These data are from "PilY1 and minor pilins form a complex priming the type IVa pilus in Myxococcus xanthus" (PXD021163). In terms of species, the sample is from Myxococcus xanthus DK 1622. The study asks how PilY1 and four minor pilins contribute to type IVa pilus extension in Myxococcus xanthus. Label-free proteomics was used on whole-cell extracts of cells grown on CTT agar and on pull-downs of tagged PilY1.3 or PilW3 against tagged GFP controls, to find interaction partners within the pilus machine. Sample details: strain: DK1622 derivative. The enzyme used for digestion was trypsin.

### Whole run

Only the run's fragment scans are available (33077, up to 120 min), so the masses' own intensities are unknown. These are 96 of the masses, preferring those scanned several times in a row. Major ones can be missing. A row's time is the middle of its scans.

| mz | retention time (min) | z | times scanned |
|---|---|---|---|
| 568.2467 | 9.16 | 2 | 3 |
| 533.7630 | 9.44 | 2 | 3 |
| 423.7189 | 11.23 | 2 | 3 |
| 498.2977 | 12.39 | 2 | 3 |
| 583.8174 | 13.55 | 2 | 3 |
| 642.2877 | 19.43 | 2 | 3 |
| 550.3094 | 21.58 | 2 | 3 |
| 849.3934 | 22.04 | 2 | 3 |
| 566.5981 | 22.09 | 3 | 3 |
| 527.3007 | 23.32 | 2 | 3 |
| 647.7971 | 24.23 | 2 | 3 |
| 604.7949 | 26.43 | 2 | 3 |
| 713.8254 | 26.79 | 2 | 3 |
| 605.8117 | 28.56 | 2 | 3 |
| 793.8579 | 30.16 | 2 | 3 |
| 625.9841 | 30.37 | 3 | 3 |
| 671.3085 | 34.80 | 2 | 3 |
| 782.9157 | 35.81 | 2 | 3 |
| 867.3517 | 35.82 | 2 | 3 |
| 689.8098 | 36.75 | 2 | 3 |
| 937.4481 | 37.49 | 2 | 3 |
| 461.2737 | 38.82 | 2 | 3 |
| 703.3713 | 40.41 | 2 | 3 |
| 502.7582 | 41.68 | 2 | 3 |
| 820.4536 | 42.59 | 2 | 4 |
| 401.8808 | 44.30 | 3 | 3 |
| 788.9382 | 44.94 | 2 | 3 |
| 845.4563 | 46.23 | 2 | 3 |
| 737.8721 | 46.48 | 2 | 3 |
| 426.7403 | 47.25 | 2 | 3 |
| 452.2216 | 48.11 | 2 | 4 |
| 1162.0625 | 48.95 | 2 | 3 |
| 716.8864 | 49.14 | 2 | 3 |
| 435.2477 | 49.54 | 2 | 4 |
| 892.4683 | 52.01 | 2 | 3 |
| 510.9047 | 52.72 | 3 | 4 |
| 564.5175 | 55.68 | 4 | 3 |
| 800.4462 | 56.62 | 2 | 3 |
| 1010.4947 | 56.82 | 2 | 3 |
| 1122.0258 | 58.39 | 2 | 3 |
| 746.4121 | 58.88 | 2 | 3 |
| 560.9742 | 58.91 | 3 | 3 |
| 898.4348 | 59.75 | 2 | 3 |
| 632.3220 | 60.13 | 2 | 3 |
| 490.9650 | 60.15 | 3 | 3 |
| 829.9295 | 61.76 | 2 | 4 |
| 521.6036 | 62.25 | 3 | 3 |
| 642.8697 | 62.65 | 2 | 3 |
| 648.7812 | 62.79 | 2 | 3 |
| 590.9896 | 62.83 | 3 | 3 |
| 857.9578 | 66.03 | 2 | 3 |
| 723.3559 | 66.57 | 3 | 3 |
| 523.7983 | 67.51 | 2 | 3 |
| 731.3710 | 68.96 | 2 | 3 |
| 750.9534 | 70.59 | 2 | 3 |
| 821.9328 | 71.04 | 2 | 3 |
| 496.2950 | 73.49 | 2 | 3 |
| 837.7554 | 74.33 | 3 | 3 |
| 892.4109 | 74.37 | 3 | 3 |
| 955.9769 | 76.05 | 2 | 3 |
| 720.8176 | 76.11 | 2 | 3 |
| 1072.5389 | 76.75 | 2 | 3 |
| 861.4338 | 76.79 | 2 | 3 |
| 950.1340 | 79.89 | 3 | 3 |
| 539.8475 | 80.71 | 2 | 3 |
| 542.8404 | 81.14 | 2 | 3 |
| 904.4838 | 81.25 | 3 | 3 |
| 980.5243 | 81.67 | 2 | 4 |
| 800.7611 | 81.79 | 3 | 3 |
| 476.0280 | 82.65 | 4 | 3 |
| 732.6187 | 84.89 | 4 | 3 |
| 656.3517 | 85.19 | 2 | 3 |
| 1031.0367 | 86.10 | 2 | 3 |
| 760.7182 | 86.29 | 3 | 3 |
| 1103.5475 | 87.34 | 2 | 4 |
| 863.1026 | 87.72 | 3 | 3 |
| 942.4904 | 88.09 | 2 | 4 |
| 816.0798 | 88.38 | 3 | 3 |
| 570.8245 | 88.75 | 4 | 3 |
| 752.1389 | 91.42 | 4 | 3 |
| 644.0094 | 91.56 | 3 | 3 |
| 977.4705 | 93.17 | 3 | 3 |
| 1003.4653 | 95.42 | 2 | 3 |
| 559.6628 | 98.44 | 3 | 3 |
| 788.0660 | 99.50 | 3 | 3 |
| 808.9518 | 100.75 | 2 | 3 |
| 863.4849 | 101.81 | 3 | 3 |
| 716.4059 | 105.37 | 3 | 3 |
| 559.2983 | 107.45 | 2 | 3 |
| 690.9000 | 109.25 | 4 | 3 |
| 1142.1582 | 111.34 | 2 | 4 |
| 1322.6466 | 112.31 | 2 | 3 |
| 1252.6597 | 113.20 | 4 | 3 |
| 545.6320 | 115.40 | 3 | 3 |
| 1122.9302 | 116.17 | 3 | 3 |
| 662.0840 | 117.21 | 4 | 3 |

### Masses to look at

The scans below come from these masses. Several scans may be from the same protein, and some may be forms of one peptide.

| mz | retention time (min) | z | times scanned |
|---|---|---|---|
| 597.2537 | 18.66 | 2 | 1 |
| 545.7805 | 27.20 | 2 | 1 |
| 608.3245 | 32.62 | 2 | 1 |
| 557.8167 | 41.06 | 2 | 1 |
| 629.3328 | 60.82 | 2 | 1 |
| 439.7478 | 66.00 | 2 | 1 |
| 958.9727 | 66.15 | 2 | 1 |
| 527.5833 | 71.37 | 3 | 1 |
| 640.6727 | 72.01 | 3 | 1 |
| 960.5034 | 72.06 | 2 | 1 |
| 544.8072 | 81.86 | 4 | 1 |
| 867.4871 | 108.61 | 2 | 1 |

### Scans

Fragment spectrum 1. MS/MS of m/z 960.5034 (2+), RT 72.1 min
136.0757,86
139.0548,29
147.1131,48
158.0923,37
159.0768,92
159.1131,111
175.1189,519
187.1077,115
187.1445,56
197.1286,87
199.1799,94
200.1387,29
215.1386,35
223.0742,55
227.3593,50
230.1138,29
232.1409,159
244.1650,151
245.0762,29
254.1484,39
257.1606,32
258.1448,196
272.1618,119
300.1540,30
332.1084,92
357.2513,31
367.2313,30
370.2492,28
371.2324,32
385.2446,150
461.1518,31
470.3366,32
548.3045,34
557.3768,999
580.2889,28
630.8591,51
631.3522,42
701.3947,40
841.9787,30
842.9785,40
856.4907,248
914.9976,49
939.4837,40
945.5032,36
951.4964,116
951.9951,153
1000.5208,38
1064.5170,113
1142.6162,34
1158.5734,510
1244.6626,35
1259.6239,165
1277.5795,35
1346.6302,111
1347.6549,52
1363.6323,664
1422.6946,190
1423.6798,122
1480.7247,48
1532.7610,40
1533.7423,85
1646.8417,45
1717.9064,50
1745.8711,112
Suggested sequence: SVAIC[Carbamidomethyl]ETFRPSDLGLVR (0.99)
Source protein: FAD-binding domain protein (MXAN_4302, Q1D4E6)
Fragment ions:
175.1189	y1
557.3768	y5
856.4907	y8
630.8591	y11^2+
187.1077	b2
258.1448	b3
371.2324	b4
1064.5170	b9
1363.6323	b12
1533.7423	b14
1646.8417	b15
1745.8711	b16
158.0923	y1-NH3
257.1606	y2-NH3
370.2492	y3-NH3
1142.6162	y10-NH3
1532.7610	y13-NH3
159.1131	a2
951.4964	parent-H2O^2+
951.9951	parent-NH3^2+

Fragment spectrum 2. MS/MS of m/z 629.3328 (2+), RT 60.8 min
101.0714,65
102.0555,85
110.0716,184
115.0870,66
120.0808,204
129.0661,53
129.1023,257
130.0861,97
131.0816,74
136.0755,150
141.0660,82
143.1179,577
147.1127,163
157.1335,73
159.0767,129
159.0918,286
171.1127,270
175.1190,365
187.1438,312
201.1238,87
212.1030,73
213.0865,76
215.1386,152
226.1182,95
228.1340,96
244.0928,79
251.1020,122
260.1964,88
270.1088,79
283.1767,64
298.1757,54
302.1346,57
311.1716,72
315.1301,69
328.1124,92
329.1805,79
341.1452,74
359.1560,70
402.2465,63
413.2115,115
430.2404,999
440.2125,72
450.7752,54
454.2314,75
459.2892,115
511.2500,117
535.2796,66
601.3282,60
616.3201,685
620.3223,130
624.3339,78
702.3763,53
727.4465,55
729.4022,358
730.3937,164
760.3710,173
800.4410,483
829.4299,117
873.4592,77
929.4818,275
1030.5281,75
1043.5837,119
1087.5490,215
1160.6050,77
Suggested sequence: GLGTEALWPASR (0.99)
Source protein: FAD-binding domain protein (MXAN_4302, Q1D4E6)
Fragment ions:
175.1190	y1
430.2404	y4
616.3201	y5
729.4022	y6
800.4410	y7
929.4818	y8
1030.5281	y9
1087.5490	y10
171.1127	b2
228.1340	b3
329.1805	b4
413.2115	y4-NH3
535.2796	y10-H2O^2+
311.1716	b4-H2O
440.2125	b5-H2O
511.2500	b6-H2O
624.3339	b7-H2O
143.1179	a2
620.3223	parent-H2O^2+
131.0816	int(GT-CO)
141.0660	int(GT-H2O)
159.0767	int(GT)
302.1346	int(TEA)
359.1560	int(GTEA)
102.0555	Imm-E
159.0918	Imm-W
Likely co-fragmented peptide: AGADALGWDLGGR (2+, m/z 629.81): b2 129.0661, b4 315.1301, y4 402.2465, y7 760.3710, y8 873.4592

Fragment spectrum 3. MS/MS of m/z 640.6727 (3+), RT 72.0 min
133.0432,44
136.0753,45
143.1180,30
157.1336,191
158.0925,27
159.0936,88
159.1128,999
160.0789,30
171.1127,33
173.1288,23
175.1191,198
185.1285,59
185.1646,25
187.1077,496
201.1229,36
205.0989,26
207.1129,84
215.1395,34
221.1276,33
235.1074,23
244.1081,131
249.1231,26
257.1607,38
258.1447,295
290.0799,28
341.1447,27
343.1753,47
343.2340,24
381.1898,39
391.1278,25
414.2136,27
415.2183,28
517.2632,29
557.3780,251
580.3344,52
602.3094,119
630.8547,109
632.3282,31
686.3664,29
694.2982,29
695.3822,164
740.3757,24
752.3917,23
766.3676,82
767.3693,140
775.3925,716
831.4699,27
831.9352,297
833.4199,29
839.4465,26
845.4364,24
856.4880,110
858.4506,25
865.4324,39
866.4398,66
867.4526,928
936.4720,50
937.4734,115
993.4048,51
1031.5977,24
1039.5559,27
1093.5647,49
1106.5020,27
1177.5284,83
The same neutral mass as scan 1, in a different charge state and at about the same time. Recurring here: scan 1's b2, b3, y1, y5, y8 and y11^2+.
Suggested sequence: SVAIC[Carbamidomethyl]ETFRPSDLGLVR (0.99)
Source protein: FAD-binding domain protein (MXAN_4302, Q1D4E6)
Fragment ions:
175.1191	y1
557.3780	y5
856.4880	y8
580.3344	y10^2+
630.8547	y11^2+
695.3822	y12^2+
775.3925	y13^2+
831.9352	y14^2+
867.4526	y15^2+
187.1077	b2
258.1447	b3
767.3693	b14^2+
158.0925	y1-NH3
257.1607	y2-NH3
686.3664	y12-H2O^2+
858.4506	y15-H2O^2+
159.1128	a2
143.1180	int(VA-CO)
157.1336	int(AI-CO)
171.1127	int(VA)
185.1285	int(AI)
221.1276	int(TF-CO)
249.1231	int(TF)
290.0799	int(C[Carbamidomethyl]E)
391.1278	int(C[Carbamidomethyl]ET)
133.0432	Imm-C(cam)
Likely co-fragmented peptide: WGVAVAC[Carbamidomethyl]AFAAR (2+, m/z 639.82): b2 244.1081, b3 343.1753, b4 414.2136, y7 766.3676, y8 865.4324, y9 936.4720

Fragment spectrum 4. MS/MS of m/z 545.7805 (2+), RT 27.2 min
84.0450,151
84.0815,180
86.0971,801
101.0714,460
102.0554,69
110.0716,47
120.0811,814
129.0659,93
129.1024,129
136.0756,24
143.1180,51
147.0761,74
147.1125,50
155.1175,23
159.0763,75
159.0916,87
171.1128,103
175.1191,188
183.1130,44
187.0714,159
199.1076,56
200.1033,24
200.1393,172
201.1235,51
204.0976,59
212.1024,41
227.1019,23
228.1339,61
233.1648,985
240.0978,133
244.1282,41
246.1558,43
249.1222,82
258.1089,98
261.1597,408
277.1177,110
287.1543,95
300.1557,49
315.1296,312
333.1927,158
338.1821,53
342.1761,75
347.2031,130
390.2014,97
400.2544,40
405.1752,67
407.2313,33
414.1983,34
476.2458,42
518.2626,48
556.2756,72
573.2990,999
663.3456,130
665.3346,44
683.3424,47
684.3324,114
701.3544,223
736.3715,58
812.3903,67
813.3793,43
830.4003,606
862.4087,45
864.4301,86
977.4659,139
Suggested sequence: LFEQPETAR (0.99)
Source protein: FAD-binding domain protein (MXAN_4302, Q1D4E6)
Fragment ions:
175.1191	y1
246.1558	y2
347.2031	y3
476.2458	y4
573.2990	y5
287.1543	y5^2+
701.3544	y6
830.4003	y7
977.4659	y8
261.1597	b2
390.2014	b3
518.2626	b4
556.2756	y5-NH3
683.3424	y6-H2O
684.3324	y6-NH3
342.1761	y6-H2O^2+
812.3903	y7-H2O
813.3793	y7-NH3
233.1648	a2
199.1076	int(PE-CO)
227.1019	int(PE)
240.0978	int(EQ-H2O)
249.1222	int(FE-CO)
258.1089	int(EQ)
277.1177	int(FE)
405.1752	int(FEQ)
84.0450	Imm-E-H2O
86.0971	Imm-L/I
101.0714	Imm-Q
102.0554	Imm-E
120.0811	Imm-F

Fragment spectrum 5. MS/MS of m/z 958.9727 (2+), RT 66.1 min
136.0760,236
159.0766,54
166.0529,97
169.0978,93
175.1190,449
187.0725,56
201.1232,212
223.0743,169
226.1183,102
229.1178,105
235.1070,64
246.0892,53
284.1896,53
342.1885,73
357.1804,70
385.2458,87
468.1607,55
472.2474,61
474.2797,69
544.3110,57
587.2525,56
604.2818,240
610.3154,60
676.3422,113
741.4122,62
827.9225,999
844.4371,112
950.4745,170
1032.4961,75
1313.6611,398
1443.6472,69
Suggested sequence: FDANRPPFQPGSELWR (0.90)
Source protein: FAD-binding domain protein (MXAN_4302, Q1D4E6)
Fragment ions:
175.1190	y1
474.2797	y3
844.4371	y7
1313.6611	y11
827.9225	y14^2+
604.2818	b5
1443.6472	b13
587.2525	b5-NH3
235.1070	a2
159.0766	int(DA-CO)
187.0725	int(DA)
226.1183	int(QP)
342.1885	int(ANR)

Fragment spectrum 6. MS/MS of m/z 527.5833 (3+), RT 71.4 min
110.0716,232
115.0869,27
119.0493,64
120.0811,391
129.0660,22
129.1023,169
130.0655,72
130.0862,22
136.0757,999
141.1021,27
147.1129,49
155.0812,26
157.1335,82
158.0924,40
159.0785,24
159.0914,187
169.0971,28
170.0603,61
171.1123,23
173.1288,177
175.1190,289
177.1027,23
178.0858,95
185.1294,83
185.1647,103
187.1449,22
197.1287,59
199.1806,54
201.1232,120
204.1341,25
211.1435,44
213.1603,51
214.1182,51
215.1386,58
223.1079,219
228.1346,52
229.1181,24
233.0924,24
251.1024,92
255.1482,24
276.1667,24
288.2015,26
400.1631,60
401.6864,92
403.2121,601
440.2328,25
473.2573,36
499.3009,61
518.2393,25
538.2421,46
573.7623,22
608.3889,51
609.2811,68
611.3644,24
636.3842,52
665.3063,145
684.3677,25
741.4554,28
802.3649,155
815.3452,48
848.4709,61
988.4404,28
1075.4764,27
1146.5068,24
Suggested sequence: YSIAASWHFDPMR (0.99)
Source protein: FAD-binding domain protein (MXAN_4302, Q1D4E6)
Fragment ions:
175.1190	y1
403.2121	y3
518.2393	y4
665.3063	y5
802.3649	y6
401.6864	y6^2+
988.4404	y7
1075.4764	y8
538.2421	y8^2+
1146.5068	y9
573.7623	y9^2+
609.2811	y10^2+
251.1024	b2
158.0924	y1-NH3
233.0924	b2-H2O
223.1079	a2
157.1335	int(IA-CO)
173.1288	int(SI-CO)
185.1294	int(IA)
201.1232	int(SI)
400.1631	int(HFD)
110.0716	Imm-H
120.0811	Imm-F
136.0757	Imm-Y
159.0914	Imm-W

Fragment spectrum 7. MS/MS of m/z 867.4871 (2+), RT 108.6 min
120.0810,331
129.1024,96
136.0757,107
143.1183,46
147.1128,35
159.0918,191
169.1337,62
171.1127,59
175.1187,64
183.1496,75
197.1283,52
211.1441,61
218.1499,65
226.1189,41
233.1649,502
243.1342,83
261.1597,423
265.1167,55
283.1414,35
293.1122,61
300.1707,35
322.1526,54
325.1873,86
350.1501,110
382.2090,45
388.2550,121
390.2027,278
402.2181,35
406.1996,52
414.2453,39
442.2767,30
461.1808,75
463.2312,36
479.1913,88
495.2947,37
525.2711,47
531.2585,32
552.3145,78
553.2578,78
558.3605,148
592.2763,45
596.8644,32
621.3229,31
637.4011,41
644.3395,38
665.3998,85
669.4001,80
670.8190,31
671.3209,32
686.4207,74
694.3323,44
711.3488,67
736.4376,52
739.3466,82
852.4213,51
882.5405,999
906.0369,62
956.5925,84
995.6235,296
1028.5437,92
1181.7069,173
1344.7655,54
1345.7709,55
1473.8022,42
Suggested sequence: FLEYWLPVQGLGIAK (0.99)
Source protein: FAD-binding domain protein (MXAN_4302, Q1D4E6)
Fragment ions:
147.1128	y1
218.1499	y2
388.2550	y4
558.3605	y6
686.4207	y7
882.5405	y9
995.6235	y10
1181.7069	y11
1344.7655	y12
1473.8022	y13
261.1597	b2
390.2027	b3
739.3466	b5
852.4213	b6
129.1024	y1-H2O
233.1649	a2
711.3488	a5
143.1183	int(GL-CO)
169.1337	int(PV-CO)
171.1127	int(GL)
183.1496	int(LP-CO)
197.1283	int(PV)
211.1441	int(LP)
243.1342	int(LE)
265.1167	int(EY-CO)
293.1122	int(EY)
300.1707	int(WL)
322.1526	int(YW-CO)
325.1873	int(PVQ)
350.1501	int(YW)
382.2090	int(PVQG)
406.1996	int(LEY)
461.1808	int(EYW-H2O)
463.2312	int(YWL)
479.1913	int(EYW)
495.2947	int(PVQGL)
552.3145	int(PVQGLG)
592.2763	int(LEYW)
120.0810	Imm-F
136.0757	Imm-Y
159.0918	Imm-W
1345.7709	y12 iso1

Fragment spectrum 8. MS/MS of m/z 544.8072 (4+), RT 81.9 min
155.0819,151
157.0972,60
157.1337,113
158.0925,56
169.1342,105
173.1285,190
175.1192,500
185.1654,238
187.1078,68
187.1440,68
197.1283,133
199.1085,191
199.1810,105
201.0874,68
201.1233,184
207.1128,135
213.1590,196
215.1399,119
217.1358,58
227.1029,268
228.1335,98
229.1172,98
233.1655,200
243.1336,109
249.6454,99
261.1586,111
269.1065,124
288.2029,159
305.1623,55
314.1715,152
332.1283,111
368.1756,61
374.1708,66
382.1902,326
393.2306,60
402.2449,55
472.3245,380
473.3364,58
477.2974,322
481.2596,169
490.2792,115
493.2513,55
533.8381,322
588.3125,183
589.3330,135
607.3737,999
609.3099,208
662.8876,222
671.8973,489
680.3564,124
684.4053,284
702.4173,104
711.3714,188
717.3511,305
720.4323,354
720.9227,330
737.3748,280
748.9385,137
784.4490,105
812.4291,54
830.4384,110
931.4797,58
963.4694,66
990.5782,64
Suggested sequence: LMHVQAGPEFLLRPDIALR (0.99)
Source protein: FAD-binding domain protein (MXAN_4302, Q1D4E6)
Fragment ions:
175.1192	y1
288.2029	y2
472.3245	y4
684.4053	y6
477.2974	y8^2+
533.8381	y9^2+
607.3737	y10^2+
671.8973	y11^2+
748.9385	y13^2+
784.4490	y14^2+
382.1902	b3
481.2596	b4
609.3099	b5
305.1623	b5^2+
680.3564	b6
737.3748	b7
963.4694	b9
158.0925	y1-NH3
662.8876	y11-H2O^2+
217.1358	a2
155.0819	int(GP)
199.1085	int(PE-CO)
201.1233	int(DI-CO)
227.1029	int(PE)
228.1335	int(VQ)
229.1172	int(DI)
233.1655	int(FL-CO)
261.1586	int(FL)
269.1065	int(MH)
368.1756	int(MHV)
374.1708	int(PEF)

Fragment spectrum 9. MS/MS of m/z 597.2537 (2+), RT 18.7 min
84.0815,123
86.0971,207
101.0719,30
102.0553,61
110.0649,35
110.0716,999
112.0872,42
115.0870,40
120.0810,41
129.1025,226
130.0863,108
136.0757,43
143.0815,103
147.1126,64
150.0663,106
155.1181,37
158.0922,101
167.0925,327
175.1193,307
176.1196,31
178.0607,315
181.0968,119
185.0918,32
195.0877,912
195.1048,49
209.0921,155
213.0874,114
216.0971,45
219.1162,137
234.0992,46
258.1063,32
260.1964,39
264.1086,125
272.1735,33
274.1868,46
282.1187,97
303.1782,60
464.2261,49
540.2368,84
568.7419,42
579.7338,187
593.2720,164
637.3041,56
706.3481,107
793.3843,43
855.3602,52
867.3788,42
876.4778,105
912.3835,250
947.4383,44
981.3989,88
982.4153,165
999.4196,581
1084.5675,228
Suggested sequence: GHSGFDEAMSR (0.99)
Source protein: FAD-binding domain protein (MXAN_4302, Q1D4E6)
Fragment ions:
175.1193	y1
464.2261	y4
593.2720	y5
855.3602	y7
912.3835	y8
999.4196	y9
568.7419	y10^2+
195.0877	b2
282.1187	b3
158.0922	y1-NH3
981.3989	y9-H2O
264.1086	b3-H2O
167.0925	a2
102.0553	Imm-E
110.0716	Imm-H
112.0872	Imm-R-NH3
120.0810	Imm-F

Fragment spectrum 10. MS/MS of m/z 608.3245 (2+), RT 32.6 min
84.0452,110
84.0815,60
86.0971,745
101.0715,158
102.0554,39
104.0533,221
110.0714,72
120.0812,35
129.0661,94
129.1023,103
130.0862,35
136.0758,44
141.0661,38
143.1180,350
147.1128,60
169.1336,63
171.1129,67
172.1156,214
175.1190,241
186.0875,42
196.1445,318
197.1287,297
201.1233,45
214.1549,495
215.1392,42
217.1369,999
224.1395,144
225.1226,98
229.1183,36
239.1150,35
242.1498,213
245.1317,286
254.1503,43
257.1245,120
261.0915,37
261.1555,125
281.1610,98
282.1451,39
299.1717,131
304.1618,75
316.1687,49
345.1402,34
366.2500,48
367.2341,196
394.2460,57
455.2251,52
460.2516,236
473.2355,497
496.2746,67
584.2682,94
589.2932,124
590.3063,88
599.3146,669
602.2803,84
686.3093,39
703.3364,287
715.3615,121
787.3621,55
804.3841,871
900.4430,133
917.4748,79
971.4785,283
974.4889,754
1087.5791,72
Suggested sequence: QLGITNEGVER (0.90)
Source protein: FAD-binding domain protein (MXAN_4302, Q1D4E6)
Fragment ions:
175.1190	y1
304.1618	y2
460.2516	y4
589.2932	y5
703.3364	y6
804.3841	y7
917.4748	y8
974.4889	y9
1087.5791	y10
242.1498	b2
299.1717	b3
686.3093	y6-NH3
787.3621	y7-NH3
900.4430	y8-NH3
224.1395	b2-H2O
225.1226	b2-NH3
281.1610	b3-H2O
282.1451	b3-NH3
394.2460	b4-H2O
496.2746	b5-NH3
101.0715	a1
214.1549	a2
599.3146	parent-H2O^2+
143.1180	int(LG-CO)
171.1129	int(LG)
197.1287	int(IT-H2O)
201.1233	int(VE-CO)
215.1392	int(IT)
229.1183	int(VE)
345.1402	int(TNE)
84.0452	Imm-E-H2O
86.0971	Imm-L/I
102.0554	Imm-E
Likely co-fragmented peptide: MIAGQLEPDGGK (2+, m/z 608.30): y1 147.1128, b2 245.1317, y3 261.1555, b3 316.1687, y5 473.2355, y6 602.2803, y7 715.3615, y10 971.4785

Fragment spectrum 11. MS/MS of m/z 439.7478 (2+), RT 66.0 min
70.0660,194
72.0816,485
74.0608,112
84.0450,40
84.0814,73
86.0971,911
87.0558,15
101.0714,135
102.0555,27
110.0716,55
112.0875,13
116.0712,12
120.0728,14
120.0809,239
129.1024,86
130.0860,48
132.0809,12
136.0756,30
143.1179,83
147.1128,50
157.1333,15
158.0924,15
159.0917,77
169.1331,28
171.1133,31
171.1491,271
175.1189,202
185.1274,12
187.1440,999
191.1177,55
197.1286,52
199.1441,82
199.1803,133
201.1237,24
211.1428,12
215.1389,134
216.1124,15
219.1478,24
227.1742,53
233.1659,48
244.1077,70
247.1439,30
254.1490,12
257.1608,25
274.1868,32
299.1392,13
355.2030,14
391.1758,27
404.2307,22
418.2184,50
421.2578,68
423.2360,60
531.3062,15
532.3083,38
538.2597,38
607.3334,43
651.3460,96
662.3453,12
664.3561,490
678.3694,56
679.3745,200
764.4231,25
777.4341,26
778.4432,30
Suggested sequence: TLGWFVR (0.99)
Source protein: FAD-binding domain protein (MXAN_4302, Q1D4E6)
Fragment ions:
175.1189	y1
274.1868	y2
421.2578	y3
607.3334	y4
664.3561	y5
777.4341	y6
215.1389	b2
158.0924	y1-NH3
257.1608	y2-NH3
404.2307	y3-NH3
197.1286	b2-H2O
254.1490	b3-H2O
74.0608	a1
187.1440	a2
143.1179	int(LG-CO)
171.1133	int(LG)
216.1124	int(GW-CO)
219.1478	int(FV-CO)
244.1077	int(GW)
247.1439	int(FV)
391.1758	int(GWF)
72.0816	Imm-V
86.0971	Imm-L/I
112.0875	Imm-R-NH3
120.0809	Imm-F
159.0917	Imm-W

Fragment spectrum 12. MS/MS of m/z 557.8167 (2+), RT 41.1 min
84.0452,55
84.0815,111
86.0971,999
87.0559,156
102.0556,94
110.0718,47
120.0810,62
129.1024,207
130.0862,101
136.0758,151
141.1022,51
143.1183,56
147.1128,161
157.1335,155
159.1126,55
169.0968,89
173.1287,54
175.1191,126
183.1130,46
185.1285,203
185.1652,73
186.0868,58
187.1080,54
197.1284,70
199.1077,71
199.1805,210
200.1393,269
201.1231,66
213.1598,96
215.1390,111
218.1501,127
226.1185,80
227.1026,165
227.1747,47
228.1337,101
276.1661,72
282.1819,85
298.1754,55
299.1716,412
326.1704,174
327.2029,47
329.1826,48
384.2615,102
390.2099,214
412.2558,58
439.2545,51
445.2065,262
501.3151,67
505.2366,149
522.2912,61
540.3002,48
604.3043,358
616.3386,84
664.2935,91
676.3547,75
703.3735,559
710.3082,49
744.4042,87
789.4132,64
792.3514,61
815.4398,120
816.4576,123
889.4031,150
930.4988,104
Suggested sequence: LANIVVDASGR (0.99)
Source protein: FAD-binding domain protein (MXAN_4302, Q1D4E6)
Fragment ions:
175.1191	y1
390.2099	y4
505.2366	y5
604.3043	y6
703.3735	y7
816.4576	y8
930.4988	y9
185.1285	b2
299.1716	b3
412.2558	b4
157.1335	a2
384.2615	a4
185.1652	int(IV-CO)
186.0868	int(AN)
200.1393	int(NI-CO)
213.1598	int(IV)
228.1337	int(NI)
327.2029	int(NIV)
86.0971	Imm-L/I
87.0559	Imm-N

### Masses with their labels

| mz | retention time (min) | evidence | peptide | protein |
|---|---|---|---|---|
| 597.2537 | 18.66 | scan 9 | GHSGFDEAMSR | FAD-binding domain protein (Q1D4E6) |
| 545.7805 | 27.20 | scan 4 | LFEQPETAR | FAD-binding domain protein (Q1D4E6) |
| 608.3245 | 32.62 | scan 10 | QLGITNEGVER | FAD-binding domain protein (Q1D4E6) |
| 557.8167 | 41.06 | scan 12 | LANIVVDASGR | FAD-binding domain protein (Q1D4E6) |
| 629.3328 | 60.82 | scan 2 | GLGTEALWPASR | FAD-binding domain protein (Q1D4E6) |
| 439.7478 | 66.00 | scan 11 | TLGWFVR | FAD-binding domain protein (Q1D4E6) |
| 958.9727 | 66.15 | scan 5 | FDANRPPFQPGSELWR | FAD-binding domain protein (Q1D4E6) |
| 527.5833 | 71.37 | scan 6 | YSIAASWHFDPMR | FAD-binding domain protein (Q1D4E6) |
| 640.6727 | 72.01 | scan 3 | SVAIC[Carbamidomethyl]ETFRPSDLGLVR | FAD-binding domain protein (Q1D4E6) |
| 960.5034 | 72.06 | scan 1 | SVAIC[Carbamidomethyl]ETFRPSDLGLVR | FAD-binding domain protein (Q1D4E6) |
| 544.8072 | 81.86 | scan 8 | LMHVQAGPEFLLRPDIALR | FAD-binding domain protein (Q1D4E6) |
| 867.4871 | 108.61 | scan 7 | FLEYWLPVQGLGIAK | FAD-binding domain protein (Q1D4E6) |

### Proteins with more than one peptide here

- Scans 1, 2, 3, 4, 5, 6, 7, 8, 9, 10, 11 and 12: 11 peptides of FAD-binding domain protein (MXAN_4302, Q1D4E6). These scans cover residues 168-178, 209-217, 421-439, 452-463, 504-510, 528-542, 578-605, 616-639 and 688-703 of its 847 residues.